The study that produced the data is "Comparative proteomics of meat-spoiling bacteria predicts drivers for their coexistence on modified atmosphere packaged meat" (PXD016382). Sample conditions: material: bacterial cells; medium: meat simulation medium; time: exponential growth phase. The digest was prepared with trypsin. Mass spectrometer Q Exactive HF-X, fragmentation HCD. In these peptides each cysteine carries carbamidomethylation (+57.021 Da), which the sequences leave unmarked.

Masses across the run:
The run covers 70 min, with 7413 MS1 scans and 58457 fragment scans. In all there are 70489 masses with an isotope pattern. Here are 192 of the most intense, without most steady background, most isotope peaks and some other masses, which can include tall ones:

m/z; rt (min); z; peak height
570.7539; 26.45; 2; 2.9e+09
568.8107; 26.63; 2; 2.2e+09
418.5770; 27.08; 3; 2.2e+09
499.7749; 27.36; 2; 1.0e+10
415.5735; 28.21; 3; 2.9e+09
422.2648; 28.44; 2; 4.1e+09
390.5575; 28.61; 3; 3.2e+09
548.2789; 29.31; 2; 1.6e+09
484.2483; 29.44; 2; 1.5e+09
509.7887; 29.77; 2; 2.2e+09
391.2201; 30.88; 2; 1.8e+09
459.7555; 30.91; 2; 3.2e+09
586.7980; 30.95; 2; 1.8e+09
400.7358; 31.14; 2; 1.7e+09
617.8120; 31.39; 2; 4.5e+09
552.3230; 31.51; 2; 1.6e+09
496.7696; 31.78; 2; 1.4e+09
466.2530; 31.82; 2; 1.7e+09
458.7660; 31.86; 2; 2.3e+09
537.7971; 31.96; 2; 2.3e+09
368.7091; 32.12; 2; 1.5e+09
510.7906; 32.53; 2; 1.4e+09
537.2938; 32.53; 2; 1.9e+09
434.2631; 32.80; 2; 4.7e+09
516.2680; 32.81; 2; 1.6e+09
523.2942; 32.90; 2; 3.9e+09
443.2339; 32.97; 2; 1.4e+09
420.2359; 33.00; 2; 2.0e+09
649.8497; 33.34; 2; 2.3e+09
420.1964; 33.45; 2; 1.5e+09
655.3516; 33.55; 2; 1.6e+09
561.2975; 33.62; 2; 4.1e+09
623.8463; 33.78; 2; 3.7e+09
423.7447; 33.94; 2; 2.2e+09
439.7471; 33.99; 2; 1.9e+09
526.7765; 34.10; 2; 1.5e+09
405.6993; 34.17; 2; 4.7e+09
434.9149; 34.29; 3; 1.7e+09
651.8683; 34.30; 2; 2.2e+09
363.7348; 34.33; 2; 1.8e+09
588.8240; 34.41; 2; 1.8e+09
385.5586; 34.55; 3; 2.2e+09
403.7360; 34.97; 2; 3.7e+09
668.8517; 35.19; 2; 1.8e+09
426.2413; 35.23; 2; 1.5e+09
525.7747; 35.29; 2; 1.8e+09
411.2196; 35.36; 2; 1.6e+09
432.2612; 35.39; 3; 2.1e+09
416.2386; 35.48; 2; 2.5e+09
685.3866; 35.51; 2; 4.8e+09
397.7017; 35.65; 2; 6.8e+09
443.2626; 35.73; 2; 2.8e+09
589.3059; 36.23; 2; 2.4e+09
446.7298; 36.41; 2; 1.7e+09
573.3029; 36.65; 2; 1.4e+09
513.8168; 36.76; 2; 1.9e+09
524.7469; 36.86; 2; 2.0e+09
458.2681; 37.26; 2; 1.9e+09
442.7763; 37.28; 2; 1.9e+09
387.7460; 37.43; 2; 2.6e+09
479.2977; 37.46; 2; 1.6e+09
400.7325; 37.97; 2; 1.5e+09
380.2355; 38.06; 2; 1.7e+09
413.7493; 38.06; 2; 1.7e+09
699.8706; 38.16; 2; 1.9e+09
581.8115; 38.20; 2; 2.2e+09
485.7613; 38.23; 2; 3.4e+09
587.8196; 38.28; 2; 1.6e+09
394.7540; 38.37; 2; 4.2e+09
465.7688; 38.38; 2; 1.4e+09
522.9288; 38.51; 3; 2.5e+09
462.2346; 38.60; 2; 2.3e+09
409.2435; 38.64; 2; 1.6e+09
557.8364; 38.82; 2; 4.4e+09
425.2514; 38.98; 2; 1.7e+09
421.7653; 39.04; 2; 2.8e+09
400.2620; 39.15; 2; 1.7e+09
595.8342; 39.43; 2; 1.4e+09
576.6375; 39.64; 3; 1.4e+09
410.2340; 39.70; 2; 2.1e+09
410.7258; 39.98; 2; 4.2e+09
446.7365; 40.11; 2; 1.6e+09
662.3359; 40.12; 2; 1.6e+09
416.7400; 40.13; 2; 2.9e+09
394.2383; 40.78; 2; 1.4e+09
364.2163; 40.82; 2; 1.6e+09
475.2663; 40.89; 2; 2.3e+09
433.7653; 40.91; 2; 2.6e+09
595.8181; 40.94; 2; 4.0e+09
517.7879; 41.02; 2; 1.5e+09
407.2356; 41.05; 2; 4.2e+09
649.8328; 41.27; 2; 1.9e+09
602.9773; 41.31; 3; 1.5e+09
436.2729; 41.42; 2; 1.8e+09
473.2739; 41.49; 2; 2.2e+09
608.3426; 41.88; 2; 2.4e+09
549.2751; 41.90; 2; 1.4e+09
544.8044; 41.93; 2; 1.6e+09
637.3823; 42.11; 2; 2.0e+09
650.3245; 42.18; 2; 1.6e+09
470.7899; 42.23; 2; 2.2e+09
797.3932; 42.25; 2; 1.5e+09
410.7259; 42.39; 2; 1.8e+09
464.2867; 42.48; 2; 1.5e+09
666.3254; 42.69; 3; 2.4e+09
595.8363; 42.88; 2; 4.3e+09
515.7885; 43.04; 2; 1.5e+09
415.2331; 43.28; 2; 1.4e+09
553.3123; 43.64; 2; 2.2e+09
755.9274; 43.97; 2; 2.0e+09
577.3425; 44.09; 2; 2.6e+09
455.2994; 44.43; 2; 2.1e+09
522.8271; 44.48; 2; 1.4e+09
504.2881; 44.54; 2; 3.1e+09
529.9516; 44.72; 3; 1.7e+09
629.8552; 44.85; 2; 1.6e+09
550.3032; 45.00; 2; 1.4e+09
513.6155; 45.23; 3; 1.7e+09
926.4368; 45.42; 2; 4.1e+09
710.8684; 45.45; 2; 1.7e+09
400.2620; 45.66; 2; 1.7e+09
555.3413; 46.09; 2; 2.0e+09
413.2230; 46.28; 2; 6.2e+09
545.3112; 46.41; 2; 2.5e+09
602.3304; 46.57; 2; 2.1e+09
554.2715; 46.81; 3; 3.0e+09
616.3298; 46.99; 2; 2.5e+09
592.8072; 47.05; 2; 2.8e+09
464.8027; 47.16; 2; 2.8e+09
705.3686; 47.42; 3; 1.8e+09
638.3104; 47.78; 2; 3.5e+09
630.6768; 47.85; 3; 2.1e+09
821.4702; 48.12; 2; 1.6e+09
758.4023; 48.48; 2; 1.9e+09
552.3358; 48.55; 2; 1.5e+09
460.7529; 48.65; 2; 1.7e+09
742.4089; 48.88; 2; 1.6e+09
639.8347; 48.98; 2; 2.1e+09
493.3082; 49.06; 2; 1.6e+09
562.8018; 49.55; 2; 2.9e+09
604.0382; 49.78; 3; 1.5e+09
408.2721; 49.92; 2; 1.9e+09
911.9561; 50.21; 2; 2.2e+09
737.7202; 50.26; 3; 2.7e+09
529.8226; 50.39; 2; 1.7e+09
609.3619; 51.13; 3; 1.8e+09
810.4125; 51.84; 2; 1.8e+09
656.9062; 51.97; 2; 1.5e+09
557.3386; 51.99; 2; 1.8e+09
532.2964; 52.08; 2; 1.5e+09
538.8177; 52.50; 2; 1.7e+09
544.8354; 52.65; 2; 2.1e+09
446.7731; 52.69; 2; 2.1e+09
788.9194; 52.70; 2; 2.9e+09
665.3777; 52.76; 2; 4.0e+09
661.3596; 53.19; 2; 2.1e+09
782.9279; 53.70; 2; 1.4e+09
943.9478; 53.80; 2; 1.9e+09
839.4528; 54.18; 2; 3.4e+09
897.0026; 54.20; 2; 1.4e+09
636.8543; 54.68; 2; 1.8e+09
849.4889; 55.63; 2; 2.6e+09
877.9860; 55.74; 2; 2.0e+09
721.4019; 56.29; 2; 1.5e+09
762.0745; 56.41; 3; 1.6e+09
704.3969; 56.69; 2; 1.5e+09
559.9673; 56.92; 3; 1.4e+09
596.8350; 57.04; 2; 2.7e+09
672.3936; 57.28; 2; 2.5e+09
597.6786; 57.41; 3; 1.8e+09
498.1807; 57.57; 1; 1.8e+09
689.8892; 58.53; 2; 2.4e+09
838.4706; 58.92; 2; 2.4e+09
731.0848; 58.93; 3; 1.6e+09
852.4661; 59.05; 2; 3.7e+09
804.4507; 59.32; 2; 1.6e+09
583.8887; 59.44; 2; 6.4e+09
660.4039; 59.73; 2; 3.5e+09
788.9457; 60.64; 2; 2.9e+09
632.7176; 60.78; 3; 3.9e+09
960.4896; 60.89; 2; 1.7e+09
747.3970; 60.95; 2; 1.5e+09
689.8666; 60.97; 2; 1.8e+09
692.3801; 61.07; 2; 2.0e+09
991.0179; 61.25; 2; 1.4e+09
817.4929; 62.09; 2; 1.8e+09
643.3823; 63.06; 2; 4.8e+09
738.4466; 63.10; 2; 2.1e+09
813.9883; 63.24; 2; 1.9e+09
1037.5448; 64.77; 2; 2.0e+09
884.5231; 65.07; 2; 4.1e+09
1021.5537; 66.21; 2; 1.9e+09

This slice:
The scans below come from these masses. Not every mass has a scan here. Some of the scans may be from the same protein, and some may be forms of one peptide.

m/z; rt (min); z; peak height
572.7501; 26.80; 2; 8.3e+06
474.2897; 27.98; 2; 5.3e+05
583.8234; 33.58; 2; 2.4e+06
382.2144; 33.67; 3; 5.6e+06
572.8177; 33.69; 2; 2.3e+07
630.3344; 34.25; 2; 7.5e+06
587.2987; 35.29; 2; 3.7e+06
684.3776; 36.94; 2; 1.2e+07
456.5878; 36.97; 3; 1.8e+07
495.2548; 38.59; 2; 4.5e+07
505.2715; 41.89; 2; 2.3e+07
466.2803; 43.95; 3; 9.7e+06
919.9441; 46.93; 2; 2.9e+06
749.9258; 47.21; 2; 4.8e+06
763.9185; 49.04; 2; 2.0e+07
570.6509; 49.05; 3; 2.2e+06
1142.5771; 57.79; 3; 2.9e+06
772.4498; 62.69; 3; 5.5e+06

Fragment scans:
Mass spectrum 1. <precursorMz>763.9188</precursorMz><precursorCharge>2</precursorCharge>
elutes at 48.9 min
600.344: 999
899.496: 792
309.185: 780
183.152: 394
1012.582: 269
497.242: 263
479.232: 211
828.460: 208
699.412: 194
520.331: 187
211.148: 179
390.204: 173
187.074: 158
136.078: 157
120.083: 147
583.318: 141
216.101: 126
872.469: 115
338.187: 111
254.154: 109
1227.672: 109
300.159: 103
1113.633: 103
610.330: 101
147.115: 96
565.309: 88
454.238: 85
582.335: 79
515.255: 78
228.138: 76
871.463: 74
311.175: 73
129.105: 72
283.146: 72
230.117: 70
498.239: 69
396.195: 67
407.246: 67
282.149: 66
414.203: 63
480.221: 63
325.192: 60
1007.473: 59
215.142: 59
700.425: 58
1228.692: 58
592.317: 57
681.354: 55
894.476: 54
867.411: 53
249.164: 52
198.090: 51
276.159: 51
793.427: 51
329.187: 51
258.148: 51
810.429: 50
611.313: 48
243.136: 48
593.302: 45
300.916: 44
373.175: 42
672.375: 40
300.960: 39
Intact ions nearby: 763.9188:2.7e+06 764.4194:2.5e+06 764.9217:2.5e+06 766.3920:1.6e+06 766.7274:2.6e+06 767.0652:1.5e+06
Assignment: EGINTIAEVPLNEK - 99%
Source protein: L-lactate dehydrogenase (ldhL, A0A2X0QLU9)
Marked peaks:
mz,ion
147.12,y1
276.16,y2
390.20,y3
600.34,y5
699.41,y6
828.46,y7
899.50,y8
1012.58,y9
1113.63,y10
1227.67,y11
187.07,b2
300.16,b3
414.20,b4
515.26,b5
129.11,y1-H2O
258.15,y2-H2O
373.18,y3-NH3
582.34,y5-H2O
583.32,y5-NH3
282.15,b3-H2O
396.20,b4-H2O
497.24,b5-H2O
610.33,b6-H2O
611.31,b6-NH3
183.15,internal PL-CO
198.09,internal NT-H2O
211.15,internal PL
215.14,internal TI
216.10,internal NT
228.14,internal IN
311.18,internal INT-H2O
325.19,internal PLN
329.19,internal INT
454.24,internal PLNE

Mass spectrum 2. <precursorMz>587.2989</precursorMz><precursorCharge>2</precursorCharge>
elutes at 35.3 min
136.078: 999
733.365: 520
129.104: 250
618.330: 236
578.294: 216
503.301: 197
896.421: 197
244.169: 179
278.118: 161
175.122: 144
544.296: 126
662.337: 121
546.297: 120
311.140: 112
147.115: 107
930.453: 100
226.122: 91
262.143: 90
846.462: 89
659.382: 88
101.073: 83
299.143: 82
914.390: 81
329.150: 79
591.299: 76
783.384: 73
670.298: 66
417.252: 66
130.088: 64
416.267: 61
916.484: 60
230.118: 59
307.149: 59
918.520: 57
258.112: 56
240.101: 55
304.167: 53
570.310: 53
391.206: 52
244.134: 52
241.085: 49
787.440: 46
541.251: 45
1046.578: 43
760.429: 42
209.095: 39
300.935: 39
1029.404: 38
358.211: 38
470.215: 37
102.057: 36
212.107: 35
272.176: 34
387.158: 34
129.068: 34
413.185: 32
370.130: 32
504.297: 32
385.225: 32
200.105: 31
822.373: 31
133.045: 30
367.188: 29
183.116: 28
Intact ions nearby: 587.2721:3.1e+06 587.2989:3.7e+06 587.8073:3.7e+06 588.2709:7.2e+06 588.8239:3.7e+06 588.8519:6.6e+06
Assignment: DKFIEAYCK - 90%
Source protein: Beta-lactamase-related domain-containing protein (CNY62_10170, A0A1D2LFV7)
Marked peaks:
mz,ion
147.12,y1
307.15,y2
470.22,y3
541.25,y4
670.30,y5
783.38,y6
930.45,y7
244.13,b2
391.21,b3
129.10,y1-H2O
130.09,y1-NH3
226.12,b2-H2O
578.29,precursor-H2O 2+
102.06,immonium E
133.05,immonium C(cam)
136.08,immonium Y
Probable second peptide in the scan: EAQIAASTMPR/2 at m/z 587.81, with y1 175.12, y2 272.18, b3 329.15, y5 591.30, y6 662.34, y8 846.46

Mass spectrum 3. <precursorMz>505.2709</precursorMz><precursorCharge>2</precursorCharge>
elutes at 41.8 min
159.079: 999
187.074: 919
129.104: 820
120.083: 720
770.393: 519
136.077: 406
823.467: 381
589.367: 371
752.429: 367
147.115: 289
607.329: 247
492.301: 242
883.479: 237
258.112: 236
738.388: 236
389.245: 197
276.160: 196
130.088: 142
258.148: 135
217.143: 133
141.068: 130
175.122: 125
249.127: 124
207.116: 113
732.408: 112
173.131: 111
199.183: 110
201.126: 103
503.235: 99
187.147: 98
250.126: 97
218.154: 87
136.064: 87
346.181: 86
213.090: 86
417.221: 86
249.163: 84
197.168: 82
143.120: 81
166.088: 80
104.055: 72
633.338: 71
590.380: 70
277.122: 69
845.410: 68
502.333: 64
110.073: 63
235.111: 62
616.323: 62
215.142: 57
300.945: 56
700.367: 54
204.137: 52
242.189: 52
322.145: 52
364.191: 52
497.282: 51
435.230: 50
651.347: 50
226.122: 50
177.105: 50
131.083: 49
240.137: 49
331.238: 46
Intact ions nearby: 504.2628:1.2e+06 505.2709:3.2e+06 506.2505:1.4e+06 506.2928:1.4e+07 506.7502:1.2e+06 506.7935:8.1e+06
Assignment: DAAYSIIEK - 99%
Source protein: L-lactate dehydrogenase (ldhL, A0A2X0QLU9)
Marked peaks:
mz,ion
147.12,y1
276.16,y2
389.25,y3
502.33,y4
589.37,y5
752.43,y6
823.47,y7
187.07,b2
258.11,b3
129.10,y1-H2O
130.09,y1-NH3
258.15,y2-H2O
845.41,b8-H2O
159.08,a2
173.13,internal SI-CO
201.13,internal SI
207.12,internal AY-CO
235.11,internal AY
322.15,internal AYS
346.18,internal YSI-H2O
364.19,internal YSI
435.23,internal AYSI
136.08,immonium Y

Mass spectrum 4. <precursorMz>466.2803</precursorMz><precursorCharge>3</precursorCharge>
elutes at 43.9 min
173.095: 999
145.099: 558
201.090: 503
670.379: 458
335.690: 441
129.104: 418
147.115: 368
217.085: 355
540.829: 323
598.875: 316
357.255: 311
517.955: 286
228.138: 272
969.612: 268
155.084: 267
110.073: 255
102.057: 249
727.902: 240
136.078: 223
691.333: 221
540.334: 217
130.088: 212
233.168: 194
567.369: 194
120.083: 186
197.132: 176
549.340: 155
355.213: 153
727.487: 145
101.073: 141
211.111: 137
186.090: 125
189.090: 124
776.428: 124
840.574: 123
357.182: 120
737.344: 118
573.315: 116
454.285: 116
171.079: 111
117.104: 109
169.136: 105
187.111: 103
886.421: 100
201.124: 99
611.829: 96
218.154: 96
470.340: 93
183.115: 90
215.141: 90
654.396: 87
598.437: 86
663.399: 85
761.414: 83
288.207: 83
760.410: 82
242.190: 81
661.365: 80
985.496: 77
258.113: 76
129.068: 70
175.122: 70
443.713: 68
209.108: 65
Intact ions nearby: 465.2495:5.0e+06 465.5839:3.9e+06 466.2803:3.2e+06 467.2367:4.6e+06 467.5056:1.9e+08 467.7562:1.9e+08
Assignment: AEVQEIEKLPLK - 99%
Source protein: L-serine deaminase (sdaAB, A0A1D2LHS0)
Marked peaks:
mz,ion
147.12,y1
357.26,y3
470.34,y4
598.44,y5
727.49,y6
840.57,y7
969.61,y8
549.34,y9 2+
598.88,y10 2+
663.40,y11 2+
201.09,b2
129.10,y1-H2O
130.09,y1-NH3
242.19,y2-H2O
540.33,y9-H2O 2+
540.83,y9-NH3 2+
654.40,y11-H2O 2+
173.10,a2
357.18,internal EVQ
101.07,immonium Q
102.06,immonium E

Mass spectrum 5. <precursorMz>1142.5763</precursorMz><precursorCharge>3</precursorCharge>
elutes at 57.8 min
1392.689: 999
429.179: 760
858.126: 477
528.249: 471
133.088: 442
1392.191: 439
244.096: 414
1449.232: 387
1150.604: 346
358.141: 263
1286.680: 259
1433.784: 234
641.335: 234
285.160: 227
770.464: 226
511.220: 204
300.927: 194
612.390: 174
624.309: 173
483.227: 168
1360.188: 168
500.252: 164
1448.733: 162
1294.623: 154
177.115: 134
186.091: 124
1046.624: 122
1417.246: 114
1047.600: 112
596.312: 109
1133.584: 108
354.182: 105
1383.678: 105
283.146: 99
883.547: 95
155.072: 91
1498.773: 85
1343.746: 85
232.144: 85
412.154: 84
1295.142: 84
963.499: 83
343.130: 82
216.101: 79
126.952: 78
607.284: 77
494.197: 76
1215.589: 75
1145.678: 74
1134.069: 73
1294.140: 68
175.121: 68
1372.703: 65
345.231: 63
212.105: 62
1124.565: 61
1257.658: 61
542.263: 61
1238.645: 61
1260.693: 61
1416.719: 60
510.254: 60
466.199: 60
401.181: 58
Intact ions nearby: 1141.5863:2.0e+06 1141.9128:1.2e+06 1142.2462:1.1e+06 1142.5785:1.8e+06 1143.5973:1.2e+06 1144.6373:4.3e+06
Assignment: NENAVLPVSAYM[Oxidation]DGSHYGIEDVYLGTPAVIGR with an M+2 precursor - 85%; or another sequence or form - 15%
Source protein: L-lactate dehydrogenase (ldhL, A0A2X0QLU9)
Marked peaks:
mz,ion
175.12,y1
232.14,y2
345.23,y3
612.39,y6
770.46,y8
883.55,y9
1046.62,y10
1145.68,y11
1294.14,y24 2+
1392.19,y26 2+
1448.73,y27 2+
244.10,b2
358.14,b3
429.18,b4
528.25,b5
641.34,b6
1124.57,y21-H2O 2+
1360.19,y26-CH4SO 2+
1383.68,y26-NH3 2+
412.15,b4-NH3
511.22,b5-NH3
624.31,b6-NH3
216.10,a2
401.18,a4
500.25,a5
285.16,internal NAV
1392.69,y26 2+ 13C
1449.23,y27 2+ 13C

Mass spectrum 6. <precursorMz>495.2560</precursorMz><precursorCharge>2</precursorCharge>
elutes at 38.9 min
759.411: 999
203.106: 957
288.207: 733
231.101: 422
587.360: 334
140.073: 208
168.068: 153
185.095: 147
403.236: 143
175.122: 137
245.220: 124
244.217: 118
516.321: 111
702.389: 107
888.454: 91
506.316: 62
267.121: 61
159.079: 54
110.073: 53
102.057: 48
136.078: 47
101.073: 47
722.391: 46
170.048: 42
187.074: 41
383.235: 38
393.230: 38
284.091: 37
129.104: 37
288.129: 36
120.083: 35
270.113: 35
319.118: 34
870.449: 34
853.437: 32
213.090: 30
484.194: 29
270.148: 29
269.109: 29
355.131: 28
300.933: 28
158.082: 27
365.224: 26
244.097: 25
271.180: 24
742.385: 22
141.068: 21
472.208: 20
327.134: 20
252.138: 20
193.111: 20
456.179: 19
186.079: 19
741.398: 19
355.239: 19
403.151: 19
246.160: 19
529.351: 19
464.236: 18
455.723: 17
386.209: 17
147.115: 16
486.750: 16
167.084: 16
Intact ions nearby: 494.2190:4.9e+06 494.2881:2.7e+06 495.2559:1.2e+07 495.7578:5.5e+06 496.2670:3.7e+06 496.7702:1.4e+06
Assignment: TEGDALDLR - 99%
Source protein: L-lactate dehydrogenase (ldhL, A0A2X0QLU9)
Marked peaks:
mz,ion
175.12,y1
288.21,y2
403.24,y3
516.32,y4
587.36,y5
702.39,y6
759.41,y7
888.45,y8
231.10,b2
403.15,b4
271.18,y2-NH3
386.21,y3-NH3
741.40,y7-H2O
742.39,y7-NH3
870.45,y8-H2O
213.09,b2-H2O
270.11,b3-H2O
456.18,b5-H2O
203.11,a2
159.08,internal EG-CO
187.07,internal EG
244.10,internal GDA
102.06,immonium E

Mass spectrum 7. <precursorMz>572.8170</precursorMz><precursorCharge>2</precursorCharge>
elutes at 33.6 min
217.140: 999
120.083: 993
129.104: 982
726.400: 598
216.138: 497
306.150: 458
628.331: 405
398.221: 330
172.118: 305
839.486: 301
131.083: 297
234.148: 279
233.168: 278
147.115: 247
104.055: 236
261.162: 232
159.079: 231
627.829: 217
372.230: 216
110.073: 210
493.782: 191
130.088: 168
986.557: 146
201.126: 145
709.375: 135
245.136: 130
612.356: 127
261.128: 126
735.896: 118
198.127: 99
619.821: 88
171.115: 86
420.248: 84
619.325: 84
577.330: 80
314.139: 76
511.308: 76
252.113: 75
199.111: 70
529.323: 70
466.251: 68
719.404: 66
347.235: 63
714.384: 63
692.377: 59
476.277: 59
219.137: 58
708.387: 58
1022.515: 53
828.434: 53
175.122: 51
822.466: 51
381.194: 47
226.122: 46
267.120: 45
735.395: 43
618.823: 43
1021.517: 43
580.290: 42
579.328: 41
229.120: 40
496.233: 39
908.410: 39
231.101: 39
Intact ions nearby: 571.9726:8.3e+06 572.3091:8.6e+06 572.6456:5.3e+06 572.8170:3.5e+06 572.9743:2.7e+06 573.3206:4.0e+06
Assignment: SAFINTIHNK - 99%
Source protein: tRNA N6-adenosine threonylcarbamoyltransferase (tsaD, A0A1D2LWQ3)
Marked peaks:
mz,ion
147.12,y1
261.16,y2
398.22,y3
511.31,y4
612.36,y5
726.40,y6
839.49,y7
420.25,y7 2+
986.56,y8
493.78,y8 2+
159.08,b2
306.15,b3
129.10,y1-H2O
130.09,y1-NH3
381.19,y3-NH3
708.39,y6-H2O
709.38,y6-NH3
822.47,y7-NH3
131.08,a2
252.11,internal HN
466.25,internal NTIH
110.07,immonium H
120.08,immonium F
Probable second peptide in the scan: MISKPTDLNHTEISK/3 at m/z 571.97, with y2 234.15, b2 245.14, y3 347.24, y4 476.28, y5 577.33, y7 828.43

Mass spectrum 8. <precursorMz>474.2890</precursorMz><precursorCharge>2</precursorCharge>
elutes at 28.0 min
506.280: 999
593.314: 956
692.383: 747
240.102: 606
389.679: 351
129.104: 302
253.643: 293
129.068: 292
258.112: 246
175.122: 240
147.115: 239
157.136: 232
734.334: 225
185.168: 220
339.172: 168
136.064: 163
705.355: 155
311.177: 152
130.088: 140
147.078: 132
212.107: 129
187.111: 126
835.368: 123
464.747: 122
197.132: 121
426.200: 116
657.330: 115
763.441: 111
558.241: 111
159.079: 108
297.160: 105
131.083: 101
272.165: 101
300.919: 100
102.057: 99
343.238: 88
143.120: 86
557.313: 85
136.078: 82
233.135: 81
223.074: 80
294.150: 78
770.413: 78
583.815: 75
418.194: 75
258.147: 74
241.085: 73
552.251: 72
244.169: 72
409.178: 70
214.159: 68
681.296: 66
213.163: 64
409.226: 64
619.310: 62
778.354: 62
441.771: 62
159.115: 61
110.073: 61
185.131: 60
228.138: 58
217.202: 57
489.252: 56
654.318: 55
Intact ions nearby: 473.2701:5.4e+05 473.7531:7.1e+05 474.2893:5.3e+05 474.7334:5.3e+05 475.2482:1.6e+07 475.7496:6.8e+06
Assignment: ALEKYPVK - 70%; or another sequence or form - 30%
Source protein: tRNA N6-adenosine threonylcarbamoyltransferase (tsaD, A0A1D2LWQ3), if the peptide is right
Marked peaks:
mz,ion
147.12,y1
343.24,y3
763.44,y6
185.13,b2
130.09,y1-NH3
157.14,a2
136.08,immonium Y

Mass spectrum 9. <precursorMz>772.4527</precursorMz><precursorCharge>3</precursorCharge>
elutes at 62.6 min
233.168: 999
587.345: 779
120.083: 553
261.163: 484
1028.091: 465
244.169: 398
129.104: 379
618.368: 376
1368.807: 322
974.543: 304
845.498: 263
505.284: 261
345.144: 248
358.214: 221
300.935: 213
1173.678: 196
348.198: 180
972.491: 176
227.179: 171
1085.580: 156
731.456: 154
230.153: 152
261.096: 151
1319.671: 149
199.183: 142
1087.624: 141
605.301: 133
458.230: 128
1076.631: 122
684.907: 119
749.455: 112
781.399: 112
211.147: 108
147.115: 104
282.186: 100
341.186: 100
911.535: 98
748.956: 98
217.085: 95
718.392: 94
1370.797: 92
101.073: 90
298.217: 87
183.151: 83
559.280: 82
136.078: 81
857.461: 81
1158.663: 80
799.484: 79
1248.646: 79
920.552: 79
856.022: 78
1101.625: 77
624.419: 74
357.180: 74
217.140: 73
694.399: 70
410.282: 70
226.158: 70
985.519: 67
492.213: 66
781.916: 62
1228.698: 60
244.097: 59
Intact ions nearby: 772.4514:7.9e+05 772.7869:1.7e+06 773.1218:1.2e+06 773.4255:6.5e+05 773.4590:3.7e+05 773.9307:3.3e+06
Assignment: LFSEQITKPLAIENLLFNPK - 99%
Source protein: Beta-lactamase-related domain-containing protein (CNY62_10170, A0A1D2LFV7)
Marked peaks:
mz,ion
147.12,y1
244.17,y2
358.21,y3
505.28,y4
618.37,y5
731.46,y6
845.50,y7
974.54,y8
1087.62,y9
1158.66,y10
1368.81,y12
684.91,y12 2+
748.96,y13 2+
799.48,y14 2+
856.02,y15 2+
1028.09,y18 2+
1101.63,y19 2+
261.16,b2
348.20,b3
605.30,b5
718.39,b6
129.10,y1-H2O
226.16,y2-H2O
341.19,y3-NH3
911.54,y16-NH3 2+
233.17,a2
183.15,internal PL-CO
199.18,internal LL-CO
211.15,internal PL
217.09,internal SE
227.18,internal LL
230.15,internal TK
244.10,internal EN
282.19,internal PLA
298.22,internal LAI
345.14,internal SEQ
357.18,internal IEN
410.28,internal KPLA
458.23,internal SEQI
492.21,internal FSEQ
101.07,immonium Q
120.08,immonium F
749.46,y13 2+ 13C

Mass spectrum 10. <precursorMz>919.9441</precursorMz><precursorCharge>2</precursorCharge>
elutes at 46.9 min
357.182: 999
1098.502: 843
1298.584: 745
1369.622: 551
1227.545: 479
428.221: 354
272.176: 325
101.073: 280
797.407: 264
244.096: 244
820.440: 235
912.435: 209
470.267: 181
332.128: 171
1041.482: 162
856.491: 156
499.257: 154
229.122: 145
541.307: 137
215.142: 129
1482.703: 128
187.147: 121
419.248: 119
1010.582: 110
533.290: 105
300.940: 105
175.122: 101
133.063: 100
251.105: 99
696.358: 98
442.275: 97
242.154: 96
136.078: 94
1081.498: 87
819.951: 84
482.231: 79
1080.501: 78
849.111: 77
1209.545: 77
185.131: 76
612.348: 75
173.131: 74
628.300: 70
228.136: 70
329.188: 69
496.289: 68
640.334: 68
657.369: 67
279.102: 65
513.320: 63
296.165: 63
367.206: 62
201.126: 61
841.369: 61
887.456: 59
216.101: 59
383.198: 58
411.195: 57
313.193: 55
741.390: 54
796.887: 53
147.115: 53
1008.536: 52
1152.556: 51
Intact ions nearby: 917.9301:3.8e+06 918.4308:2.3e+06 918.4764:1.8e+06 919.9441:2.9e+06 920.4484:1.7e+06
Assignment: IDQLAAEGEDTYNFPR - 99%
Source protein: tRNA N6-adenosine threonylcarbamoyltransferase (tsaD, A0A1D2LWQ3)
Marked peaks:
mz,ion
175.12,y1
272.18,y2
419.25,y3
533.29,y4
696.36,y5
797.41,y6
912.44,y7
1041.48,y8
1098.50,y9
1227.55,y10
1298.58,y11
1369.62,y12
1482.70,y13
229.12,b2
357.18,b3
470.27,b4
541.31,b5
612.35,b6
741.39,b7
1080.50,y9-H2O
1209.55,y10-H2O
796.89,y14-H2O 2+
201.13,a2
329.19,a3
442.28,a4
185.13,internal LA
216.10,internal DQ-CO
242.15,internal QL
244.10,internal DQ
313.19,internal QLA
428.22,internal DQLA
101.07,immonium Q
136.08,immonium Y
1081.50,y9-H2O 13C

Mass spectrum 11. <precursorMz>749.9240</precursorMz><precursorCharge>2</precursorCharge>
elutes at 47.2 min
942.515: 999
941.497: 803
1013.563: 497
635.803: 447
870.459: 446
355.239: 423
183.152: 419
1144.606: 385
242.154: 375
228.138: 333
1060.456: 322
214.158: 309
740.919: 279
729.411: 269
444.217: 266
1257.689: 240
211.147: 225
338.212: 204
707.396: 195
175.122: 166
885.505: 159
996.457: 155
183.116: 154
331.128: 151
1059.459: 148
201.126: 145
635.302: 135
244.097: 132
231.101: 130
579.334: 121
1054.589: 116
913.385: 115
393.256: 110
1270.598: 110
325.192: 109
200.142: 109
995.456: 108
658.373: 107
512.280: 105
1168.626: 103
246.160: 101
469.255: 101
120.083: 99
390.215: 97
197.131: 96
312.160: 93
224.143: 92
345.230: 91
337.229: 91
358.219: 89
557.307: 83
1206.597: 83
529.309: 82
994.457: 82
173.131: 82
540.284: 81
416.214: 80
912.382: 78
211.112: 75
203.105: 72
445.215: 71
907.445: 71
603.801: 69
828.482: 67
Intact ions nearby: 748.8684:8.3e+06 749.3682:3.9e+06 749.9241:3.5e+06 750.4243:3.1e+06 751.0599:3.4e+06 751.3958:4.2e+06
Assignment: QLLMAGGVAANQGLR - 99%
Source protein: tRNA N6-adenosine threonylcarbamoyltransferase (tsaD, A0A1D2LWQ3)
Marked peaks:
mz,ion
175.12,y1
345.23,y3
658.37,y6
729.41,y7
828.48,y8
885.51,y9
1013.56,y11
1144.61,y12
1257.69,y13
242.15,b2
355.24,b3
224.14,b2-H2O
337.23,b3-H2O
338.21,b3-NH3
469.26,b4-NH3
214.16,a2
740.92,precursor-H2O 2+
228.14,internal GVA
358.22,internal LLM
Probable second peptide in the scan: ISENIAYQYAVAR/2 at m/z 749.40, with b2 201.13, y2 246.16, b4 444.22, y5 579.33, y6 707.40, y7 870.46, y8 941.50, y9 1054.59, y10 1168.63

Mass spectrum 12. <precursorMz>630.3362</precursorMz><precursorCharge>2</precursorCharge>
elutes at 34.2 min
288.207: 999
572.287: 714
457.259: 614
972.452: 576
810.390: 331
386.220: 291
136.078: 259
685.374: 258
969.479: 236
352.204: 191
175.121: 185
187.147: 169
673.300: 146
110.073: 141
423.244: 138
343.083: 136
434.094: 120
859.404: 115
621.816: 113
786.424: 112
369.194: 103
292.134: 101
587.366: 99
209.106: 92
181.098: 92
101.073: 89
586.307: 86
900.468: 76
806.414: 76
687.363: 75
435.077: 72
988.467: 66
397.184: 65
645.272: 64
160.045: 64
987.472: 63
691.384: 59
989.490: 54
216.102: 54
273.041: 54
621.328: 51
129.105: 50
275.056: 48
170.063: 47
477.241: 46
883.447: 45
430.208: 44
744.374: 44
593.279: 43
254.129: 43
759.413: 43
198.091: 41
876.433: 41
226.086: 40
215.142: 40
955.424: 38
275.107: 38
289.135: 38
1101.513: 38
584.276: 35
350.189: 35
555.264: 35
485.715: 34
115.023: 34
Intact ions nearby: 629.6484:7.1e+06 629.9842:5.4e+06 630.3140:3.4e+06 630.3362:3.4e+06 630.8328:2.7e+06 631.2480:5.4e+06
Against scan 6, this peptide measures about 270.16 Da heavier. Shared peaks include that scan's y1, y2 and y7. Moved by the same mass: that scan's b4 to 673.30 (b6 here).
Assignment: NRTEGDALDLR - 90%
Source protein: L-lactate dehydrogenase (ldhL, A0A2X0QLU9)
Marked peaks:
mz,ion
175.12,y1
288.21,y2
759.41,y7
673.30,b6
972.45,b9
254.13,b2-NH3
955.42,b9-NH3
621.33,precursor-H2O 2+
621.82,precursor-NH3 2+

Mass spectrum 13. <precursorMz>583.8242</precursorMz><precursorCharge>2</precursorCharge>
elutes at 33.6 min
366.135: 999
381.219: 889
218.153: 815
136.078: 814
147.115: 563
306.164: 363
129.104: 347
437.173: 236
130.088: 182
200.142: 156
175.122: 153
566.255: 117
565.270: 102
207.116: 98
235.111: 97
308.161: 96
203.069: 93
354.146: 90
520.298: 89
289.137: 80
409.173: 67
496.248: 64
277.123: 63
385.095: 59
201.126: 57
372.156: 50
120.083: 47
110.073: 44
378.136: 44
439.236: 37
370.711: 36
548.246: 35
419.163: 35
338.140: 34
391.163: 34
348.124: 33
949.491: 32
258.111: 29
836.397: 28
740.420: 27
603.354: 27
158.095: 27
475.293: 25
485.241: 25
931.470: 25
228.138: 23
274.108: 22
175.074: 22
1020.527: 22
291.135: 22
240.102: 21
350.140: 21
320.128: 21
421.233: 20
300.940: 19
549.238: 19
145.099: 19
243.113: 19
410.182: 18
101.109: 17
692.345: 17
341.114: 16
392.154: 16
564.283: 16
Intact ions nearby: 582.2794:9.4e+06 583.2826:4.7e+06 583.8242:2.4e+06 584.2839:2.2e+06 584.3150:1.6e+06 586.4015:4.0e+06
Assignment: [Gln->pyro-Glu]-QLTTHQSGLAK - 90%
Source protein: Beta-lactamase-related domain-containing protein (CNY62_10170, A0A1D2LFV7)
Marked peaks:
mz,ion
147.12,y1
218.15,y2
475.29,y5
603.35,y6
740.42,y7
370.71,y7 2+
421.23,y8 2+
564.28,b5
692.35,b6
836.40,b8
949.49,b9
1020.53,b10
129.10,y1-H2O
130.09,y1-NH3
200.14,y2-H2O
201.13,y2-NH3
207.12,b2-H2O
308.16,b3-H2O
931.47,b9-H2O
410.18,internal HQSG
101.11,immonium K
110.07,immonium H

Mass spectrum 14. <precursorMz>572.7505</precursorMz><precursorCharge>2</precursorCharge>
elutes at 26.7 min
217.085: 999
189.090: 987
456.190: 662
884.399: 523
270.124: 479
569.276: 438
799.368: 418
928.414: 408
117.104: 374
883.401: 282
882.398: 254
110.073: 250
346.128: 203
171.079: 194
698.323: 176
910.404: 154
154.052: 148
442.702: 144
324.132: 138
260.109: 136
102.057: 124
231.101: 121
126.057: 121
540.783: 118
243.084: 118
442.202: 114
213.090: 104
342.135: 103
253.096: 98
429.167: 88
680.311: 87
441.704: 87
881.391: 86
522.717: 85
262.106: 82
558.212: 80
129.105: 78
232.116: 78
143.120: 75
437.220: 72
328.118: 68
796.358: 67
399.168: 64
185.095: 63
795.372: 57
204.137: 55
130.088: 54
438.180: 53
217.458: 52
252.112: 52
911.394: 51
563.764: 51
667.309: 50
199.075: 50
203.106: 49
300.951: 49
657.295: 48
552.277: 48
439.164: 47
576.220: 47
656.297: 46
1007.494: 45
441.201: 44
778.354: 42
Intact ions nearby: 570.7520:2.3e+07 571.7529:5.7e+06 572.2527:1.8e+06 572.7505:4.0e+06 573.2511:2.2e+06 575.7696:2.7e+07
Assignment: unknown

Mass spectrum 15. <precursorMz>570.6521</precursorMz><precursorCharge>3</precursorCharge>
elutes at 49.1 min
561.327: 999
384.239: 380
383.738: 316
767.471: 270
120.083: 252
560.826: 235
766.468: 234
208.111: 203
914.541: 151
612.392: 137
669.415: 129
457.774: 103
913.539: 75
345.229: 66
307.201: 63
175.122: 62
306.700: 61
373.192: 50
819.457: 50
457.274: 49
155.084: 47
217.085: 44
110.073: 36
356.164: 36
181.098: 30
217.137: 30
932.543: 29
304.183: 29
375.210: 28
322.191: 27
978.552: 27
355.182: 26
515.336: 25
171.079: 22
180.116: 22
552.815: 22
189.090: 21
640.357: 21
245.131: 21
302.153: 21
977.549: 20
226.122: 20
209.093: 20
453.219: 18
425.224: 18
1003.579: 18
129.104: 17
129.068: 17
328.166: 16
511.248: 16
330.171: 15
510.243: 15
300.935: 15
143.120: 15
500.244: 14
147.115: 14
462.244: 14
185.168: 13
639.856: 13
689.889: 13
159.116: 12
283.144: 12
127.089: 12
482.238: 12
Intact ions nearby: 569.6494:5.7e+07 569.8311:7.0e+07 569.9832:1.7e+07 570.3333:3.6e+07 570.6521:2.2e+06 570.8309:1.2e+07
Assignment: no peptide assigned

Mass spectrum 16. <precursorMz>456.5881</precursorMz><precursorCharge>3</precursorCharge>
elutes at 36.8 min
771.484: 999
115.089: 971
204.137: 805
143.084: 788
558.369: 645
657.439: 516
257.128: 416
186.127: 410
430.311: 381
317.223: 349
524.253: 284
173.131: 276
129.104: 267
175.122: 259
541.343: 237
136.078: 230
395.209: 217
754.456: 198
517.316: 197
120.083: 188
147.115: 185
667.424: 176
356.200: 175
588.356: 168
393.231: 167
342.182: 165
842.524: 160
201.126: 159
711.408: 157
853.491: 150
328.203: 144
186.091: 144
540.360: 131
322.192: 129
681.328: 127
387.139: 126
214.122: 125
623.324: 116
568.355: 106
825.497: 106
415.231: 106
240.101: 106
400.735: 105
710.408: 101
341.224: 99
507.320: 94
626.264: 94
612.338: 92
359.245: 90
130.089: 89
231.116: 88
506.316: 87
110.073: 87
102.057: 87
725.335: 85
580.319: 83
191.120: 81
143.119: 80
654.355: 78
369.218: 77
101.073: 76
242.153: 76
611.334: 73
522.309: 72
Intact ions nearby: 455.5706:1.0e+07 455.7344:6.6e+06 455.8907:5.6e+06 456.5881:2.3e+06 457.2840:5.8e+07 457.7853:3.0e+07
Assignment: KGSTSYGVASALAR - 90%
Source protein: L-lactate dehydrogenase (ldhL, A0A2X0QLU9)
Marked peaks:
mz,ion
175.12,y1
359.25,y3
517.32,y5
588.36,y6
186.13,b2
681.33,b7
356.20,b4-H2O
136.08,immonium Y
Probable second peptide in the scan: AANVQLIGK/2 at m/z 457.28, with b2 143.08, y1 147.12, y2 204.14, b3 257.13, y3 317.22, y4 430.31, y5 558.37, y6 657.44, y7 771.48, y8 842.52

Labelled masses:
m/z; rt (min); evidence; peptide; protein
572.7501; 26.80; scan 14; not assigned; -
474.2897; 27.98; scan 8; ALEKYPVK (uncertain); tsaD, if the peptide is right
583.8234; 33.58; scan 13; [Gln->pyro-Glu]-QLTTHQSGLAK; Beta-lactamase-related domain-containing protein (A0A1D2LFV7)
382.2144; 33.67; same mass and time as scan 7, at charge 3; SAFINTIHNK; tsaD
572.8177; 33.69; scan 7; SAFINTIHNK; tsaD
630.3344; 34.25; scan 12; NRTEGDALDLR; ldhL
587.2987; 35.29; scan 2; DKFIEAYCK; Beta-lactamase-related domain-containing protein (A0A1D2LFV7)
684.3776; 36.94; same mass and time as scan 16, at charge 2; KGSTSYGVASALAR; ldhL
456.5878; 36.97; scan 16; KGSTSYGVASALAR; ldhL
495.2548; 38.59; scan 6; TEGDALDLR; ldhL
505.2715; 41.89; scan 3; DAAYSIIEK; ldhL
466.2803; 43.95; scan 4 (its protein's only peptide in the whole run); AEVQEIEKLPLK; sdaAB (rests on one peptide)
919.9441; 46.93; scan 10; IDQLAAEGEDTYNFPR; tsaD
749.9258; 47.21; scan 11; QLLMAGGVAANQGLR; tsaD
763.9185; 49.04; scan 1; EGINTIAEVPLNEK; ldhL
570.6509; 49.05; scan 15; not assigned; -
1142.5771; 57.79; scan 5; NENAVLPVSAYM[Oxidation]DGSHYGIEDVYLGTPAVIGR with an M+2 precursor; ldhL
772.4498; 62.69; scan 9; LFSEQITKPLAIENLLFNPK; Beta-lactamase-related domain-containing protein (A0A1D2LFV7)

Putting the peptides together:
- Scans 1, 3, 5, 6, 12 and 16: 6 peptides of L-lactate dehydrogenase (ldhL, A0A2X0QLU9). These scans cover residues 42-52, 217-239 and 247-292 of its 317 residues.
- Scans 2, 9 and 13: 3 peptides of Beta-lactamase-related domain-containing protein (CNY62_10170, A0A1D2LFV7). These scans cover residues 99-109, 164-183 and 323-331 of its 332 residues.
- Scans 7, 10 and 11: 3 peptides of tRNA N6-adenosine threonylcarbamoyltransferase (tsaD, A0A1D2LWQ3). These scans cover residues 186-201, 218-227 and 266-280 of its 340 residues. Scan 8 may belong here too.